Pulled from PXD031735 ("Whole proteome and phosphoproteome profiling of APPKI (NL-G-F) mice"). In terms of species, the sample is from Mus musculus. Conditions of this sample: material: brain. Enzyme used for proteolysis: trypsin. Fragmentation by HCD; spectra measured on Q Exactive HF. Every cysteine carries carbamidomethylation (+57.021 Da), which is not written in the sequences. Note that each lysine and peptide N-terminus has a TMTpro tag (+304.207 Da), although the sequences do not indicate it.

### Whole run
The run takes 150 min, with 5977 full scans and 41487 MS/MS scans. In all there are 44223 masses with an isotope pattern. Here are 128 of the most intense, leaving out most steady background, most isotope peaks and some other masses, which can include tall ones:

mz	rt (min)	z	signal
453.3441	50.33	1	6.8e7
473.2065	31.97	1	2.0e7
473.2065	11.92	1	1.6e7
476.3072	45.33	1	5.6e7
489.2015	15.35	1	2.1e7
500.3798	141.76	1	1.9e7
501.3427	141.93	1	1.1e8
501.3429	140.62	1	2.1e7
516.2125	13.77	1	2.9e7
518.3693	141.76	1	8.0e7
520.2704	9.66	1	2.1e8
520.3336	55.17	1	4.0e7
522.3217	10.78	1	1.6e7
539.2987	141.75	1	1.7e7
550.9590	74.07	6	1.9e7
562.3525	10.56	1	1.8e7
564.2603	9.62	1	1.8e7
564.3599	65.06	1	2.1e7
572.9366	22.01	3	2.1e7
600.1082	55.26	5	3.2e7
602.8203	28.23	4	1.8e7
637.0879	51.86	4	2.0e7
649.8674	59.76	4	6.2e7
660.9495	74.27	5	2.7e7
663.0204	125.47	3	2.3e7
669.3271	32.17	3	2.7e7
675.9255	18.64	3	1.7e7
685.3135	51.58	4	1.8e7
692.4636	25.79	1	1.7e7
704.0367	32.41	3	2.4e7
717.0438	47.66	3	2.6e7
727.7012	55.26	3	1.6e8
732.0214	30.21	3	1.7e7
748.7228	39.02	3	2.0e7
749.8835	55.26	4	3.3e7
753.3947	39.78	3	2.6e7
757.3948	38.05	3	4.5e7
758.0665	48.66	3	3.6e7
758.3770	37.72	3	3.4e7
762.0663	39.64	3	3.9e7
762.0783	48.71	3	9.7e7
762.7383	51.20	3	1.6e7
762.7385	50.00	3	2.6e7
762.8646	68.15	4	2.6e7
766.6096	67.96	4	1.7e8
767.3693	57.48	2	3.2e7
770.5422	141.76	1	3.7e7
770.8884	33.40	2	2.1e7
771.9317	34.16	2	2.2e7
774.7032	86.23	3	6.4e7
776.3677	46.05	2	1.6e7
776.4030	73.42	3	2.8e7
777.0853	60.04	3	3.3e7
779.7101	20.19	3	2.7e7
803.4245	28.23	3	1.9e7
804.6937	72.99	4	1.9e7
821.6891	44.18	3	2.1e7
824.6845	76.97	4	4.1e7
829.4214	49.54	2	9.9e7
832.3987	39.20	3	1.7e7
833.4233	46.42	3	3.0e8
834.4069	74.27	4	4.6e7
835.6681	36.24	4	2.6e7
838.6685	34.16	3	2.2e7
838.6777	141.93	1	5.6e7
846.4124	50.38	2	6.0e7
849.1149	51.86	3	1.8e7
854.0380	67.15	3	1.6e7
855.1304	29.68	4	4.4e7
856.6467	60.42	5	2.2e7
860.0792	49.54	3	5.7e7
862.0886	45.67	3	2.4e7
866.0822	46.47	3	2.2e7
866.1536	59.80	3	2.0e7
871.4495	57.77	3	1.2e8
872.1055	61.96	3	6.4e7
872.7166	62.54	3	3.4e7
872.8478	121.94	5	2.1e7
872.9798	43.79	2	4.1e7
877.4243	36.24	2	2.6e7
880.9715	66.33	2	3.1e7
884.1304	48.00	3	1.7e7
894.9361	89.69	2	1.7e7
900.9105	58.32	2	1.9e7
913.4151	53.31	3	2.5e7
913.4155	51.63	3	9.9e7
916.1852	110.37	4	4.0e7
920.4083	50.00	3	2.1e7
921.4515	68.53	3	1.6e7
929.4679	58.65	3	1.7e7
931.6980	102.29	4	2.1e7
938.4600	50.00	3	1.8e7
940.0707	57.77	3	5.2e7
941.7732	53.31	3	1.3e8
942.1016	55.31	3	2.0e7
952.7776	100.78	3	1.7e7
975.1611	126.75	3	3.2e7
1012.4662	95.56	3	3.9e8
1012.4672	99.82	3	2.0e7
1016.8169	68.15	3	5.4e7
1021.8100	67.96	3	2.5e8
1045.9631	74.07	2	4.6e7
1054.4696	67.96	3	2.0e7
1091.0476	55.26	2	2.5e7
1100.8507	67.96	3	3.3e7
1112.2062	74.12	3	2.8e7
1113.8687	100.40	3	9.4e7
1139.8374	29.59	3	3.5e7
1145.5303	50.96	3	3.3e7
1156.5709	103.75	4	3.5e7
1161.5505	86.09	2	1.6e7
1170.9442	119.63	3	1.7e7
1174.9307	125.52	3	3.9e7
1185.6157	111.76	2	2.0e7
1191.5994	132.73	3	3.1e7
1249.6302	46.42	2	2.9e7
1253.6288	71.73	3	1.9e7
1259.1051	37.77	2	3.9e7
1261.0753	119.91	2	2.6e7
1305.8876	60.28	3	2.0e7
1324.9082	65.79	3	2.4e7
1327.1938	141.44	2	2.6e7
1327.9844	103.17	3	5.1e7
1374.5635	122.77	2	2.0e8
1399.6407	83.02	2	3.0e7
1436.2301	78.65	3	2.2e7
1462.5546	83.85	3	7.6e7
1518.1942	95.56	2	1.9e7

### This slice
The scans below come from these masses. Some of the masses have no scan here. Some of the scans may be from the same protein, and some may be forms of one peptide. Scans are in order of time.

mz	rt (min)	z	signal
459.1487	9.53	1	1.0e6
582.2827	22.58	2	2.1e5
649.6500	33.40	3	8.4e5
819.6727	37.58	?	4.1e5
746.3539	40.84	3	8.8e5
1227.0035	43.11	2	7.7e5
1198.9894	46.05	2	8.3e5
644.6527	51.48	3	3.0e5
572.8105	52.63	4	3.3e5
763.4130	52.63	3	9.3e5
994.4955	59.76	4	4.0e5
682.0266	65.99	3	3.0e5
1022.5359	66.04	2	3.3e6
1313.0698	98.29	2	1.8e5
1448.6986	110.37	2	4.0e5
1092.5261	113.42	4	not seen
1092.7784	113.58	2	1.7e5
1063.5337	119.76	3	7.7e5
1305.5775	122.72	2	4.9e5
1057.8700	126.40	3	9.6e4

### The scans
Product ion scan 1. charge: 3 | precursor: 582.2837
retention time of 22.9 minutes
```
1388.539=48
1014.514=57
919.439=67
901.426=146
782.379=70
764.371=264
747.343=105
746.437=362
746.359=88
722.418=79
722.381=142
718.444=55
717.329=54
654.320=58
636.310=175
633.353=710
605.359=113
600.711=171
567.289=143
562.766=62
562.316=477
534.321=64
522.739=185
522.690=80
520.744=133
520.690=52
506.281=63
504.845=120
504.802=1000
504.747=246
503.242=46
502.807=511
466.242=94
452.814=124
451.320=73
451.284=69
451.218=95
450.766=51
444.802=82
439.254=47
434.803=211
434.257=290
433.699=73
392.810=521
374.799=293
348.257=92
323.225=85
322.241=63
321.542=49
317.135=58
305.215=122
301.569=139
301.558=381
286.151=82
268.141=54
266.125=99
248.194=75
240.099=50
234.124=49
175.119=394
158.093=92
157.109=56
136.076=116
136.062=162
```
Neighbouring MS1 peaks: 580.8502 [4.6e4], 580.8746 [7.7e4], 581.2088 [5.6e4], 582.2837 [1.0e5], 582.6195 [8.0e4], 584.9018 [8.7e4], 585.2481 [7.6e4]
Marked peaks: 633.353 = b3, 562.316 = b2, 175.119 = y1, 746.437 = b4, 434.257 = b1, 764.371 = y6-H3PO4, 636.310 = y5-H3PO4, 901.426 = y7-H3PO4, 567.289 = y4, 305.215 = intact tag, 136.076 = immonium Y, 605.359 = a3, 451.218 = y7-H3PO4²⁺, 466.242 = y3, 158.093 = y1-NH3, 286.151 = y2-NH3, 534.321 = a2, 506.281 = b6²⁺, 1014.514 = y8-H3PO4, 157.109 = y1-H2O, 718.444 = a4
Leading candidate: EQALHQS(ph)TYQR (99%)
Protein: Solute carrier family 7 member 14 (Slc7a14, Q8BXR1)

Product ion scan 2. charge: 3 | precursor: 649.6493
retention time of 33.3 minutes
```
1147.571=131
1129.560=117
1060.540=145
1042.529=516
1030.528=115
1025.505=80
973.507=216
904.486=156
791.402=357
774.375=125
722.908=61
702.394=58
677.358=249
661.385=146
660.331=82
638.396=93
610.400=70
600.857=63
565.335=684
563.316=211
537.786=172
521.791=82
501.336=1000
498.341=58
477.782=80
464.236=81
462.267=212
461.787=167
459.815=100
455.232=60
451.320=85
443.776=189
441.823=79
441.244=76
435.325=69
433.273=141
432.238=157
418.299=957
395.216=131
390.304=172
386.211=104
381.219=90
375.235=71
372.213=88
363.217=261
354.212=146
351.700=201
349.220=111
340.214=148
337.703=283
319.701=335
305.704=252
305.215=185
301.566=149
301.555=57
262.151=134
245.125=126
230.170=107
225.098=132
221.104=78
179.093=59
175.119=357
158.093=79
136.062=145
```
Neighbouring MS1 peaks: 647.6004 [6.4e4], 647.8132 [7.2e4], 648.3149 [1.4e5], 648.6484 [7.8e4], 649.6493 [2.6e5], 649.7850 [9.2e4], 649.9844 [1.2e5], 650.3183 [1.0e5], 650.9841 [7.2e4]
Marked peaks: 501.336 = b2-CH4SO, 418.299 = b1, 565.335 = b2, 791.402 = y7, 175.119 = y1, 677.358 = y6, 973.507 = y9-H3PO4, 462.267 = y4, 563.316 = y5, 351.700 = b3²⁺, 305.215 = intact tag, 390.304 = a1, 904.486 = y8, 1060.540 = y10-H3PO4, 262.151 = y2, 225.098 = int(HS), 1147.571 = y11-H3PO4, 395.216 = b4²⁺, 245.125 = y2-NH3, 774.375 = y7-NH3, 386.211 = b4-H2O²⁺, 638.396 = b3-CH4SO, 660.331 = y6-NH3, 158.093 = y1-NH3, 375.235 = y3, 702.394 = b3
Leading candidate: LM(ox)HSSS(ph)LNNTSISR (85%); else LM(ox)HSS(ph)SLNNTSISR (10%)
Too few site-determining ions to place the modification firmly.
Protein: Phosphodiesterase (Pde4b, Q8VBU5)

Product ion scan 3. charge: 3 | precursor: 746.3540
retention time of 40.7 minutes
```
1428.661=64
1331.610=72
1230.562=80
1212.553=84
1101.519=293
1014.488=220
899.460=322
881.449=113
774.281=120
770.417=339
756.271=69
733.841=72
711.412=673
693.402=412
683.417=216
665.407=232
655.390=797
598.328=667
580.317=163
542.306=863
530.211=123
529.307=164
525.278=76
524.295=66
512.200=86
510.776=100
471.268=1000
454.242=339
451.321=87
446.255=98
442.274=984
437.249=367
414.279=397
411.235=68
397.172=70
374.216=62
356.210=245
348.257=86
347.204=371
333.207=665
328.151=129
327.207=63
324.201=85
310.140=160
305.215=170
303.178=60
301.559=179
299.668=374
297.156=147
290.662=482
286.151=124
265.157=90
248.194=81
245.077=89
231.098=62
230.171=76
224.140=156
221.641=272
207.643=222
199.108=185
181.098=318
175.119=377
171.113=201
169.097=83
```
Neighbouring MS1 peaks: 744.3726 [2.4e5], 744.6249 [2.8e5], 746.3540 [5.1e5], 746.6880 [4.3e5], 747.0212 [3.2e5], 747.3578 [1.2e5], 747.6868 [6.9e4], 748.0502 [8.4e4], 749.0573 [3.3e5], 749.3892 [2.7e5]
Marked peaks: 471.268 = y4, 442.274 = b1, 542.306 = y5, 655.390 = y6, 711.412 = b4-H3PO4, 598.328 = b3-H3PO4, 414.279 = a1, 175.119 = y1, 299.668 = b3-H3PO4²⁺, 454.242 = y4-NH3, 770.417 = y7, 899.460 = y8, 181.098 = int(PT-H2O), 1101.519 = y10, 221.641 = b1²⁺, 356.210 = b4-H3PO4²⁺, 1014.488 = y9, 171.113 = int(PT-CO), 199.108 = int(PT), 305.215 = intact tag, 529.307 = b2, 310.140 = int(PTE-H2O), 297.156 = int(PAQ), 328.151 = int(PTE), 286.151 = y2-NH3, 530.211 = int(PTESD), 881.449 = y8-H2O, 265.157 = b2²⁺, 245.077 = int(DE), 1212.553 = y11-H2O, 169.097 = int(AP), 1230.562 = y11, 525.278 = y5-NH3, 1331.610 = y12, 1428.661 = y13, 374.216 = y3, 231.098 = int(TE), 303.178 = y2
Leading candidate: HSS(ph)LPTESDEDIAPAQR (99%)
Protein: AP-3 complex subunit delta-1 (Ap3d1, O54774)

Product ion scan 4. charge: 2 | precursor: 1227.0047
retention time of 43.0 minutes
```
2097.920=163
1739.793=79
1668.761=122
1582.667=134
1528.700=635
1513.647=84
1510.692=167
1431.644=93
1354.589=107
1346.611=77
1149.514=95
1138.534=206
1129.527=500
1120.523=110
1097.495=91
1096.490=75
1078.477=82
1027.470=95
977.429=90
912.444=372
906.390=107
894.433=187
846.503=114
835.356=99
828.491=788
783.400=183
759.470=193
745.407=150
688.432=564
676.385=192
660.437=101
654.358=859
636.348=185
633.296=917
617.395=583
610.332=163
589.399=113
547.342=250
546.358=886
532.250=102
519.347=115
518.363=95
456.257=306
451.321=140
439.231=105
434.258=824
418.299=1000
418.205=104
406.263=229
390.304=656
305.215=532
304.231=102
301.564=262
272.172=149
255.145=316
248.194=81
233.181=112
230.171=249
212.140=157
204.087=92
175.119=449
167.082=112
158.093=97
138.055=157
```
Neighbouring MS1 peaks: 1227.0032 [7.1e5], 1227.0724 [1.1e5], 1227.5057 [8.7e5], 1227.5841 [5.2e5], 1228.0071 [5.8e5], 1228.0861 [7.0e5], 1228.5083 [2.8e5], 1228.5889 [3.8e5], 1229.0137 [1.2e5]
Marked peaks: 654.358 = y6, 434.258 = b1, 305.215 = intact tag, 175.119 = y1, 912.444 = y8, 255.145 = y2-NH3, 456.257 = y4, 547.342 = b2, 406.263 = a1, 676.385 = b3, 894.433 = y8-H2O, 636.348 = y6-H2O, 783.400 = y7, 745.407 = b4-H3PO4, 272.172 = y2, 519.347 = a2, 1354.589 = y12-H3PO4, 439.231 = y4-NH3, 158.093 = y1-NH3, 1027.470 = y9, 1097.495 = y10-H3PO4+i, 1096.490 = y10-H3PO4
Leading candidate: ELES(ph)GTEES(ph)DEEPTPSPR (75%); else ELESGT(ph)EES(ph)DEEPTPSPR (15%); else ELES(ph)GT(ph)EESDEEPTPSPR (5%)
Too few site-determining ions to place the modification firmly.
Protein: Mitogen-activated protein kinase kinase kinase 4 (Map3k4, O08648)

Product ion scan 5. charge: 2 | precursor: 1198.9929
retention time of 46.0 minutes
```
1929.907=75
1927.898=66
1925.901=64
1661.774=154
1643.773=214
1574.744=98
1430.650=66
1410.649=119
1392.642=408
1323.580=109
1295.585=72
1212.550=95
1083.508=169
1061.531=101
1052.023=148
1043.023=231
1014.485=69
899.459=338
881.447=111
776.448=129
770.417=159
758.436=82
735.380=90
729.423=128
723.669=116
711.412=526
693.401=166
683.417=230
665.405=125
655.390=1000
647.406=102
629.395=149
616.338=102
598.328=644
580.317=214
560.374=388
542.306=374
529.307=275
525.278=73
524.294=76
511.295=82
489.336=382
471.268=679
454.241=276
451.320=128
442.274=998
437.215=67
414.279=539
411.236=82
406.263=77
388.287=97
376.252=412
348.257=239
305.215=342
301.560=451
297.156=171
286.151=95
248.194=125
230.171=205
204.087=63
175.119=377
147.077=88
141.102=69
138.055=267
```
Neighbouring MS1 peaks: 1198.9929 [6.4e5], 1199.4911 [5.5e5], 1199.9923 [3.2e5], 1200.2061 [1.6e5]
Marked peaks: 655.390 = y6, 442.274 = b1, 471.268 = y4, 598.328 = b3-H3PO4, 414.279 = a1, 711.412 = b4-H3PO4, 175.119 = y1, 542.306 = y5, 305.215 = intact tag, 899.459 = y8, 454.241 = y4-NH3, 529.307 = b2, 297.156 = int(PAQ), 1083.508 = y10-H3PO4, 770.417 = y7, 881.447 = y8-H2O, 1212.550 = y11-H3PO4, 286.151 = y2-NH3, 511.295 = b2-H2O, 525.278 = y5-NH3, 1014.485 = y9
Leading candidate: HSS(ph)LPT(ph)ES(ph)DEDIAPAQR (50%)
Protein: AP-3 complex subunit delta-1 (Ap3d1, O54774), if the peptide is right

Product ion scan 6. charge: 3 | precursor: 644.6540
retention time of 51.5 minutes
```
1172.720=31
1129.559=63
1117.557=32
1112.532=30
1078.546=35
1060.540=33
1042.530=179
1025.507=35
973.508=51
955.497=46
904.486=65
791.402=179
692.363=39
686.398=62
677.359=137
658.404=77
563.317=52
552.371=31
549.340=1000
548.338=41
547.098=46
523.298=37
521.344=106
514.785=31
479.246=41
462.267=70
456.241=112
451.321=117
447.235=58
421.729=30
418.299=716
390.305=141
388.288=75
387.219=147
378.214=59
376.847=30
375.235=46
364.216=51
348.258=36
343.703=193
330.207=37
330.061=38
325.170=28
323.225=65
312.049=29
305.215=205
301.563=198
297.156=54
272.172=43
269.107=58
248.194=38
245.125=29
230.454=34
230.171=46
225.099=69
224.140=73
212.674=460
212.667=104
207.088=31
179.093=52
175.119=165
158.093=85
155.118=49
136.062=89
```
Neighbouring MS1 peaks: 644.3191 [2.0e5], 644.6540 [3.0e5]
Marked peaks: 549.340 = b2, 418.299 = b1, 305.215 = intact tag, 343.703 = b3²⁺, 791.402 = y7, 175.119 = y1, 390.305 = a1, 677.359 = y6, 521.344 = a2, 158.093 = y1-NH3, 658.404 = a3, 462.267 = y4, 904.486 = y8, 686.398 = b3, 378.214 = b4-H3PO4²⁺, 269.107 = int(MH), 563.317 = y5, 973.508 = y9-H2O, 375.235 = y3, 1078.546 = y10, 1060.540 = y10-H2O, 421.729 = b5-H3PO4²⁺, 245.125 = y2-NH3
Leading candidate: LMHS(ph)SSLNNTSISR as its M+1 isotope (65%); else LMHSS(ph)SLNNTSISR as its M+1 isotope (20%); else LMHSSS(ph)LNNTSISR as its M+1 isotope (10%)
Too few site-determining ions to place the modification firmly.
Protein: Phosphodiesterase (Pde4b, Q8VBU5)

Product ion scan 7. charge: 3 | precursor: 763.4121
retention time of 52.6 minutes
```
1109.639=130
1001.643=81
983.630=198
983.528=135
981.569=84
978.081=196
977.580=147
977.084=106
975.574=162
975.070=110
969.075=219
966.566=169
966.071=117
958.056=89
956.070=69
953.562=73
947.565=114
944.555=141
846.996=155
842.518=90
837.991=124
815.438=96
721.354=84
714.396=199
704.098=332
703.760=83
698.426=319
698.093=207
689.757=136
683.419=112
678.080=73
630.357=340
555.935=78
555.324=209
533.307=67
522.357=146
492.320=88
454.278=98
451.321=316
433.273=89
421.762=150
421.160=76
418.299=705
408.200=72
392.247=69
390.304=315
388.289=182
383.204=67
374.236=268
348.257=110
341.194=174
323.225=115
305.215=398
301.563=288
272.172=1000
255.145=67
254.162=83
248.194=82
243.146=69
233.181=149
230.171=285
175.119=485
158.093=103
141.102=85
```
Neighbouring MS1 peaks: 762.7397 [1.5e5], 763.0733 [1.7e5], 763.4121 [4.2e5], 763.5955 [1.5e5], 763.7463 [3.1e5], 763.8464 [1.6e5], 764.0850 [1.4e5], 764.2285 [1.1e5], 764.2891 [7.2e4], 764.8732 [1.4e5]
Marked peaks: 272.172 = y2, 418.299 = b1, 175.119 = y1, 305.215 = intact tag, 390.304 = a1, 555.324 = b8-H3PO4²⁺, 983.630 = y6-H3PO4, 341.194 = y3-H3PO4, 421.762 = b5²⁺, 1109.639 = b8-H3PO4, 158.093 = y1-NH3, 454.278 = y4-H3PO4, 842.518 = b5, 492.320 = y6-H3PO4²⁺, 254.162 = y2-H2O, 421.160 = y3-H2O, 255.145 = y2-NH3
Leading candidate: LPGNRPTS(ph)PKIS(ph)PR (95%)
Protein: Phosphodiesterase (Pde4b, Q8VBU5)

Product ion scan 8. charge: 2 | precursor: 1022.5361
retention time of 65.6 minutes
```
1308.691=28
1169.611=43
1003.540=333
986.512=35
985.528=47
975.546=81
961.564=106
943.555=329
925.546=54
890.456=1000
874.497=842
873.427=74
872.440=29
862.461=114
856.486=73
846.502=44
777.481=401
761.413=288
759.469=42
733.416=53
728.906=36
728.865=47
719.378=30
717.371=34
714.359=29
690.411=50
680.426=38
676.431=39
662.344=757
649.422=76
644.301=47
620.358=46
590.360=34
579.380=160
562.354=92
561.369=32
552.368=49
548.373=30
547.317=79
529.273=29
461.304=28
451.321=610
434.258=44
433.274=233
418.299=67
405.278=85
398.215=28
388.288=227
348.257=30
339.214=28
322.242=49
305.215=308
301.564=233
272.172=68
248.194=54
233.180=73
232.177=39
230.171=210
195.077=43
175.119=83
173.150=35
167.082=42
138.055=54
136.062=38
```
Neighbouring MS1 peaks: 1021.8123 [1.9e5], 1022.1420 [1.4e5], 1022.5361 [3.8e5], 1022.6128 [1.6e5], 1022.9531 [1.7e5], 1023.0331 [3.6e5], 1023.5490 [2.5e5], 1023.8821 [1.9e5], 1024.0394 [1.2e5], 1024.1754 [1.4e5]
Marked peaks: 890.456 = b5, 662.344 = b3, 451.321 = y1, 777.481 = y4, 1003.540 = b6, 943.555 = y6-H3PO4, 305.215 = intact tag, 761.413 = b4, 433.274 = b1, 579.380 = y2, 862.461 = a5, 562.354 = y2-NH3, 405.278 = a1, 975.546 = a6, 547.317 = b2, 873.427 = b5-NH3, 733.416 = a4, 985.528 = b6-H2O, 846.502 = y5-H3PO4, 1169.611 = b8-H3PO4, 759.469 = y4-H2O, 680.426 = y3, 986.512 = b6-NH3, 561.369 = y2-H2O, 872.440 = b5-H2O
Leading candidate: QNDVEIPS(ph)PTQK (99%)
Protein: Phosphodiesterase (Pde4b, Q8VBU5)

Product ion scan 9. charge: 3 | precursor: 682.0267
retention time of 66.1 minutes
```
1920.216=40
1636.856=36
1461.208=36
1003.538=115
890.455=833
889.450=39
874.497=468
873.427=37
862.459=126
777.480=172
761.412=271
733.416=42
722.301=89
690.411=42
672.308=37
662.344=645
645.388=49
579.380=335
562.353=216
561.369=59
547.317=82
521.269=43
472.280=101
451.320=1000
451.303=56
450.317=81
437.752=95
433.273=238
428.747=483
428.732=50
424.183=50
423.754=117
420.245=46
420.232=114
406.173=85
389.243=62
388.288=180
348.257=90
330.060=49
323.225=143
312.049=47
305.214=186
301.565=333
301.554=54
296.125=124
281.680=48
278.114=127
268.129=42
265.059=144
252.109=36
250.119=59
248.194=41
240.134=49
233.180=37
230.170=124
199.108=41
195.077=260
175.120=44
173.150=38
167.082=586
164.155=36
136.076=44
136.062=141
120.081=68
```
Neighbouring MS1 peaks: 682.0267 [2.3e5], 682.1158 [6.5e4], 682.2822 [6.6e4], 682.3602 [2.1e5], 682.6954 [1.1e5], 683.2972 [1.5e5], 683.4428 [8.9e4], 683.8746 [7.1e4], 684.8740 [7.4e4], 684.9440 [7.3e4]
Same neutral mass as scan 8, at another charge. The peaks in common include scan 8's b2, b3, b4, b5, b6, y1, y2 and y4.
Marked peaks: 451.320 = y1, 890.455 = b5, 662.344 = b3, 579.380 = y2, 761.412 = b4, 433.273 = b1, 562.353 = y2-NH3, 305.214 = intact tag, 777.480 = y4, 265.059 = int(PS(ph)), 862.459 = a5, 423.754 = y5-H3PO4²⁺, 1003.538 = b6, 472.280 = y6-H3PO4²⁺, 547.317 = b2, 389.243 = y4²⁺, 561.369 = y2-H2O, 281.680 = y2-NH3²⁺, 521.269 = y6²⁺, 733.416 = a4, 199.108 = int(PT), 873.427 = b5-NH3
Leading candidate: QNDVEIPS(ph)PTQK (99%)
Protein: Phosphodiesterase (Pde4b, Q8VBU5)

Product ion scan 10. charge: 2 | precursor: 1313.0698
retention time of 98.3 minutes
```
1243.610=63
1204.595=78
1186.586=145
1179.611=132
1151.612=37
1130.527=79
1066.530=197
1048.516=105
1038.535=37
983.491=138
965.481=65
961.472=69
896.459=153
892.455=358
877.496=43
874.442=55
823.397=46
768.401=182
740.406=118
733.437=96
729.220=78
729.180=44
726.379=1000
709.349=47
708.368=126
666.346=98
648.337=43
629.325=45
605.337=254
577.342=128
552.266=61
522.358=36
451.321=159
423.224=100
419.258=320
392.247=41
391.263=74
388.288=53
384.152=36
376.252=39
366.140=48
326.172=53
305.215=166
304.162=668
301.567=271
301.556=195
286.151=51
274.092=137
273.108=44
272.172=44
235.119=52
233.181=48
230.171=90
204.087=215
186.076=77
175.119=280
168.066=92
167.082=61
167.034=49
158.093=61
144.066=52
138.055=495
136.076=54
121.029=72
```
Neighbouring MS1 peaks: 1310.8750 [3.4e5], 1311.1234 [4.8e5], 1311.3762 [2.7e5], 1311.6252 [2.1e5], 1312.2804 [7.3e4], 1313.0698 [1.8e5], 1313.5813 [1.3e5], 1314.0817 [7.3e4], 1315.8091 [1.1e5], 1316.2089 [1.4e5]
Marked peaks: 726.379 = y6, 304.162 = y2, 892.455 = y8-H3PO4, 419.258 = b1, 175.119 = y1, 605.337 = b2, 1066.530 = b6-CH4SO, 768.401 = b3, 305.215 = intact tag, 896.459 = b4, 983.491 = b5, 1179.611 = b7-CH4SO, 577.342 = a2, 708.368 = y6-H2O, 740.406 = a3, 423.224 = int(PPLD), 1130.527 = b6, 391.263 = a1, 965.481 = b5-H2O, 1243.610 = b7, 158.093 = y1-NH3, 552.266 = int(PPLDE), 136.076 = immonium Y, 326.172 = int(PLD), 286.151 = y2-H2O, 709.349 = y6-NH3, 629.325 = y5
Leading candidate: NWYQSM(ox)IPQS(ph)PS(ph)PPLDER (90%)
Protein: Phosphodiesterase (Pde4b, Q8VBU5)

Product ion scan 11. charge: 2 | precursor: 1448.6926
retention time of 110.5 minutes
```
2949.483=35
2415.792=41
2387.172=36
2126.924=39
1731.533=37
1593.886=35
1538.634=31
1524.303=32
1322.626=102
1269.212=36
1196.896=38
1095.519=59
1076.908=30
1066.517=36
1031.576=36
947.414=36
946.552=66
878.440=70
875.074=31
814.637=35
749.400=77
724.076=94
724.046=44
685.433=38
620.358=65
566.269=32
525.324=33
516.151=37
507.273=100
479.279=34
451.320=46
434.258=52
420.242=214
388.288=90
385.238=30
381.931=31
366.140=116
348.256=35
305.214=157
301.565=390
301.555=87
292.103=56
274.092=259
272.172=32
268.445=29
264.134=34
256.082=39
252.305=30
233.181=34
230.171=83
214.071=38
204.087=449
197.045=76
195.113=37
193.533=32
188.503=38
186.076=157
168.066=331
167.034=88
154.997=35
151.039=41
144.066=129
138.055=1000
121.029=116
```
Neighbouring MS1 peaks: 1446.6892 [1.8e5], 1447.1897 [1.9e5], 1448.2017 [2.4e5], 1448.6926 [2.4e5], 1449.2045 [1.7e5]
Marked peaks: 420.242 = b1, 305.214 = intact tag, 1322.626 = b9, 507.273 = b2, 749.400 = b4, 878.440 = b5, 946.552 = y6-H3PO4, 620.358 = b3, 479.279 = a2
Leading candidate: DSLEETDIDIATEDKS(ph)PIDT as its M+1 isotope (60%)
Protein: Phosphodiesterase (Pde4b, Q8VBU5), if the peptide is right

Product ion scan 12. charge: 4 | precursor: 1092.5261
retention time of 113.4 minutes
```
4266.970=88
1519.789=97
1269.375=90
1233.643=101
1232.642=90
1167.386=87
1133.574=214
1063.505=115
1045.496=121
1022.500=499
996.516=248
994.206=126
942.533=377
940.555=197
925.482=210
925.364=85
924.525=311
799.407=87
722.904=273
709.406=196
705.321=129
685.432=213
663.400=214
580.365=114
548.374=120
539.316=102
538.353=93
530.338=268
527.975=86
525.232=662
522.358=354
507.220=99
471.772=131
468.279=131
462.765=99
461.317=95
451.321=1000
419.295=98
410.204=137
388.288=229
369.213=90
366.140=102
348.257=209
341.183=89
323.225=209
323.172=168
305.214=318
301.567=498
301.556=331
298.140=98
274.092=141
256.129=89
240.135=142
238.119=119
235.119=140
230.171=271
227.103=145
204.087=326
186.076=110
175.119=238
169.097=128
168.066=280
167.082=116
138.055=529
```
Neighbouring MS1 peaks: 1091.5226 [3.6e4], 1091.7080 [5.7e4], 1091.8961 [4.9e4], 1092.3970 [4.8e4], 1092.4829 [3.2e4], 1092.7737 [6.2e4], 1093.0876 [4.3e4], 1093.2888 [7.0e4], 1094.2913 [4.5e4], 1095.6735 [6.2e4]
Marked peaks: 451.321 = y1, 525.232 = int(PPSQD), 1022.500 = b6-H2O, 942.533 = b6-H3PO4, 305.214 = intact tag, 530.338 = b2-H3PO4, 996.516 = y6, 1133.574 = y7, 925.482 = b5, 709.406 = y3, 240.135 = int(PAA), 410.204 = int(PPSQ), 471.772 = b6-H3PO4²⁺, 238.119 = int(APS-H2O), 580.365 = y2, 1233.643 = y8+i, 298.140 = int(PEA), 1519.789 = y11, 461.317 = b1, 1232.642 = y8, 369.213 = int(PSAI), 341.183 = int(PAAT), 256.129 = int(APS)
Leading candidate: RS(ph)PLSDPPSQDPT(ph)PAATPEAPSAISTVVHATDEEK (35%); else RS(ph)PLSDPPSQDPTPAAT(ph)PEAPSAISTVVHATDEEK (25%); else RS(ph)PLSDPPS(ph)QDPTPAATPEAPSAISTVVHATDEEK (15%); else RS(ph)PLSDPPSQDPTPAATPEAPS(ph)AISTVVHATDEEK (10%)
Too few site-determining ions to place the modification firmly.
Protein: Transforming acidic coiled-coil-containing protein 2 (Tacc2, Q9JJG0)

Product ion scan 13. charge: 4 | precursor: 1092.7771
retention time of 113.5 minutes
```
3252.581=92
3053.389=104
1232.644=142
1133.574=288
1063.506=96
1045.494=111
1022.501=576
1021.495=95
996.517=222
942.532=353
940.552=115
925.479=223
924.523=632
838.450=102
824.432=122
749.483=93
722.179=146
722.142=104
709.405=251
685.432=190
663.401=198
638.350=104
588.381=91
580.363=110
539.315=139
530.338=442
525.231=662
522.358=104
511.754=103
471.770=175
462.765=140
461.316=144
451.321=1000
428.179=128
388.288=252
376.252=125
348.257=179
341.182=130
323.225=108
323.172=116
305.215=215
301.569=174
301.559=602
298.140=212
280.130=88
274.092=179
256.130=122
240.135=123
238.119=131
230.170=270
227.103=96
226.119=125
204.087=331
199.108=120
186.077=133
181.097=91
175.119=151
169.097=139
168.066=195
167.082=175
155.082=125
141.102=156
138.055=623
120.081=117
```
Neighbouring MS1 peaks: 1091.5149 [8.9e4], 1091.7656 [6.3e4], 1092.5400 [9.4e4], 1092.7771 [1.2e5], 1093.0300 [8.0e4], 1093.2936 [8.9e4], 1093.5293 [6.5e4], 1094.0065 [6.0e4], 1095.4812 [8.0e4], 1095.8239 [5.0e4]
Marked peaks: 451.321 = y1, 525.231 = int(PPSQD), 1022.501 = b6-H2O, 530.338 = b2-H3PO4, 942.532 = b6-H3PO4, 1133.574 = y7, 709.405 = y3, 925.479 = b5, 996.517 = y6, 305.215 = intact tag, 298.140 = int(PEA), 471.770 = b6-H3PO4²⁺, 461.316 = b1, 1232.644 = y8, 238.119 = int(APS-H2O), 341.182 = int(PAAT), 428.179 = int(PSQD), 240.135 = int(PAA), 824.432 = y4, 256.130 = int(APS), 580.363 = y2, 511.754 = b6-H2O²⁺, 838.450 = b4, 280.130 = int(PEA-H2O)
Leading candidate: RS(ph)PLSDPPSQDPT(ph)PAATPEAPSAISTVVHATDEEK as its M+1 isotope (25%); else RS(ph)PLSDPPSQDPTPAAT(ph)PEAPSAISTVVHATDEEK as its M+1 isotope (20%); else RS(ph)PLSDPPS(ph)QDPTPAATPEAPSAISTVVHATDEEK as its M+1 isotope (10%); else RS(ph)PLSDPPS(ph)Q(deam)DPTPAATPEAPSAISTVVHATDEEK (10%)
Protein: Transforming acidic coiled-coil-containing protein 2 (Tacc2, Q9JJG0), if the peptide is right

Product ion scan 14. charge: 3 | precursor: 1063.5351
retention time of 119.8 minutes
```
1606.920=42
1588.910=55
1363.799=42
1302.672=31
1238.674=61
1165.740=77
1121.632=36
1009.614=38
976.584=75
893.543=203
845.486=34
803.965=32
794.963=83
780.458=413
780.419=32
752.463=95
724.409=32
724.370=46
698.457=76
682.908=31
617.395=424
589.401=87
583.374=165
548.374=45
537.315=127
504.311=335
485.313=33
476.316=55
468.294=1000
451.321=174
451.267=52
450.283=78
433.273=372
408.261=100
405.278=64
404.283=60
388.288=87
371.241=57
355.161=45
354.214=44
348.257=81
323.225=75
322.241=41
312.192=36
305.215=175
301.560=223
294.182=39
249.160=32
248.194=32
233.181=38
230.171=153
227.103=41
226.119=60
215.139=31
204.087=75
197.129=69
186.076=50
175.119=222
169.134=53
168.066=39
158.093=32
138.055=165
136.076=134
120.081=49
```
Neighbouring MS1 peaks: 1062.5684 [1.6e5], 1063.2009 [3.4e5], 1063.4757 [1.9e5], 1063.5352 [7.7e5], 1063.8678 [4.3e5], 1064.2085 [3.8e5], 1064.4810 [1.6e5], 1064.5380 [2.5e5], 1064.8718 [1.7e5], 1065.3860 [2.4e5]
Marked peaks: 468.294 = y4, 617.395 = b3, 780.458 = b4, 433.273 = b1, 504.311 = b2, 175.119 = y1, 893.543 = b5, 305.215 = intact tag, 583.374 = y8-H3PO4²⁺, 136.076 = immonium Y, 537.315 = y5-H3PO4, 752.463 = a4, 589.401 = a3, 450.283 = y4-H2O, 1165.740 = y8-H3PO4, 976.584 = b6-CH4SO, 197.129 = int(PV), 405.278 = a1, 1238.674 = b8-CH4SO, 226.119 = int(PQ), 371.241 = y3, 476.316 = a2, 169.134 = int(PV-CO), 451.267 = y4-NH3, 120.081 = immonium F, 355.161 = int(PQE), 354.214 = y3-NH3, 1606.920 = y12-H3PO4, 294.182 = int(PPV), 485.313 = y6-H3PO4²⁺, 158.093 = y1-NH3, 803.965 = y12-H3PO4²⁺, 1302.672 = b8
Leading candidate: QALYLM(ox)FDT(ph)PQESPVKS(ph)PPVR as its M+1 isotope (95%)
Protein: Transforming acidic coiled-coil-containing protein 2 (Tacc2, Q9JJG0)

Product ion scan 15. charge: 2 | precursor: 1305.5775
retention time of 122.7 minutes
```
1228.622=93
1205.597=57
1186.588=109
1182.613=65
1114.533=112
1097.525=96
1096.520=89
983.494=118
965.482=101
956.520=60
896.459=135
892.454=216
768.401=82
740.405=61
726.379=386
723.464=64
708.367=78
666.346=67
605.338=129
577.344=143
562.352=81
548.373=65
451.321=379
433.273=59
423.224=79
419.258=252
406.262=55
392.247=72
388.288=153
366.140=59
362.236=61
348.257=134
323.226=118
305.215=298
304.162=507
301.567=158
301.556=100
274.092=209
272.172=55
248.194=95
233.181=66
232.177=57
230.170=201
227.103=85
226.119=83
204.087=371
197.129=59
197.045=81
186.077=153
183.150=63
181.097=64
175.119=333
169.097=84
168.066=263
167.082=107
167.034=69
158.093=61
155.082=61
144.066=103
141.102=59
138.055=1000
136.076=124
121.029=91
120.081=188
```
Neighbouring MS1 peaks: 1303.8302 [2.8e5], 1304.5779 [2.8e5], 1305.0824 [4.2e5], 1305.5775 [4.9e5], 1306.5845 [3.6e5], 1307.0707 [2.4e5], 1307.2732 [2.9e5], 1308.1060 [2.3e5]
Marked peaks: 304.162 = y2, 726.379 = y6, 175.119 = y1, 305.215 = intact tag, 419.258 = b1, 892.454 = y8-H3PO4, 577.344 = a2, 896.459 = b4, 605.338 = b2, 136.076 = immonium Y, 983.494 = b5, 1114.533 = b6, 965.482 = b5-H2O, 1097.525 = b6-H2O+i, 1096.520 = b6-H2O, 768.401 = b3, 423.224 = int(PPLD), 708.367 = y6-H2O, 158.093 = y1-NH3, 740.405 = a3
Leading candidate: NWYQSMIPQS(ph)PS(ph)PPLDER as its M+1 isotope (95%)
Protein: Phosphodiesterase (Pde4b, Q8VBU5)

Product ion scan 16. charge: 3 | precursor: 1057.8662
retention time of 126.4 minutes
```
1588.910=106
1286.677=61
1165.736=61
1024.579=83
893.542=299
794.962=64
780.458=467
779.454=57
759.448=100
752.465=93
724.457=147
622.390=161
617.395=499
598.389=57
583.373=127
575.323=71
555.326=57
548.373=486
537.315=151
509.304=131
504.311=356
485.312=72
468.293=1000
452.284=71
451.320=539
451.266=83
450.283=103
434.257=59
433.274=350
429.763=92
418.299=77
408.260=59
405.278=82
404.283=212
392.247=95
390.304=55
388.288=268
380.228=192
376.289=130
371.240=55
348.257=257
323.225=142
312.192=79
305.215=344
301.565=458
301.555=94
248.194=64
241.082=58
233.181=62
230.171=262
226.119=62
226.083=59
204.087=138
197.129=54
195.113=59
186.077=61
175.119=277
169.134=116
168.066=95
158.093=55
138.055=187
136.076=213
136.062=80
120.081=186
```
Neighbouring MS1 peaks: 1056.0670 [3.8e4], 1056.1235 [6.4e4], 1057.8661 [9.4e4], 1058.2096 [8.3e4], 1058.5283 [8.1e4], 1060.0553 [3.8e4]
Marked peaks: 468.293 = y4, 617.395 = b3, 780.458 = b4, 504.311 = b2, 433.274 = b1, 305.215 = intact tag, 893.542 = b5, 175.119 = y1, 136.076 = immonium Y, 120.081 = immonium F, 537.315 = y5-H3PO4, 583.373 = y8-H3PO4²⁺, 169.134 = int(PV-CO), 450.283 = y4-H2O, 752.465 = a4, 451.266 = y4-NH3, 1024.579 = b6, 405.278 = a1, 485.312 = y6-H3PO4²⁺, 575.323 = y7-NH3²⁺, 226.119 = int(PQ), 1165.736 = y8-H3PO4, 1286.677 = b8, 195.113 = int(PP), 371.240 = y3, 158.093 = y1-NH3, 197.129 = int(PV)
Leading candidate: QALYLMFDTPQES(ph)PVKS(ph)PPVR (85%); else QALYLMFDT(ph)PQESPVKS(ph)PPVR (15%)
Too few site-determining ions to place the modification firmly.
Protein: Transforming acidic coiled-coil-containing protein 2 (Tacc2, Q9JJG0)

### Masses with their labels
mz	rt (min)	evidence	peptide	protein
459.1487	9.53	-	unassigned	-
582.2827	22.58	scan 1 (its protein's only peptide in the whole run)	EQALHQS(ph)TYQR	Slc7a14 (rests on one peptide)
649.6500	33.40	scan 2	LM(ox)HSSS(ph)LNNTSISR (site uncertain)	Pde4b
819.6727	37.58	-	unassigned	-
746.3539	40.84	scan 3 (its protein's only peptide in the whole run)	HSS(ph)LPTESDEDIAPAQR	Ap3d1 (rests on one peptide)
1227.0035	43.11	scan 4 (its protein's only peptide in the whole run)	ELES(ph)GTEES(ph)DEEPTPSPR (site uncertain)	Map3k4 (rests on one peptide)
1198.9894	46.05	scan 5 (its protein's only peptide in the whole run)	HSS(ph)LPT(ph)ES(ph)DEDIAPAQR (only a guess)	Ap3d1, if the peptide is right (rests on one peptide)
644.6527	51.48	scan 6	LMHS(ph)SSLNNTSISR as its M+1 isotope (site uncertain)	Pde4b
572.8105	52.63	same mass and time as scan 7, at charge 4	LPGNRPTS(ph)PKIS(ph)PR	Pde4b
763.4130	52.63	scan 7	LPGNRPTS(ph)PKIS(ph)PR	Pde4b
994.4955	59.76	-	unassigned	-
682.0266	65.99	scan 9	QNDVEIPS(ph)PTQK	Pde4b
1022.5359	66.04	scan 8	QNDVEIPS(ph)PTQK	Pde4b
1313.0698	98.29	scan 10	NWYQSM(ox)IPQS(ph)PS(ph)PPLDER	Pde4b
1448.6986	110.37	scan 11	DSLEETDIDIATEDKS(ph)PIDT as its M+1 isotope (uncertain)	Pde4b, if the peptide is right
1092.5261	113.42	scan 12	RS(ph)PLSDPPSQDPT(ph)PAATPEAPSAISTVVHATDEEK (site uncertain)	Tacc2
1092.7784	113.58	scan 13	RS(ph)PLSDPPSQDPT(ph)PAATPEAPSAISTVVHATDEEK as its M+1 isotope (only a guess)	Tacc2, if the peptide is right
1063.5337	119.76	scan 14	QALYLM(ox)FDT(ph)PQESPVKS(ph)PPVR as its M+1 isotope	Tacc2
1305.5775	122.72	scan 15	NWYQSMIPQS(ph)PS(ph)PPLDER as its M+1 isotope	Pde4b
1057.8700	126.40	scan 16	QALYLMFDTPQES(ph)PVKS(ph)PPVR (site uncertain)	Tacc2

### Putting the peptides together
- Scans 2, 6, 7, 8, 9, 10 and 15: 4 peptides of Phosphodiesterase (Pde4b, Q8VBU5). These scans cover residues 35-48, 268-279, 299-312 and 635-652 of its 721 residues. Scan 11 may belong here too.
- Scans 12, 14 and 16: 2 peptides of Transforming acidic coiled-coil-containing protein 2 (Tacc2, Q9JJG0). These scans cover residues 641-675 and 747-767 of its 1149 residues. Scan 13 may belong here too.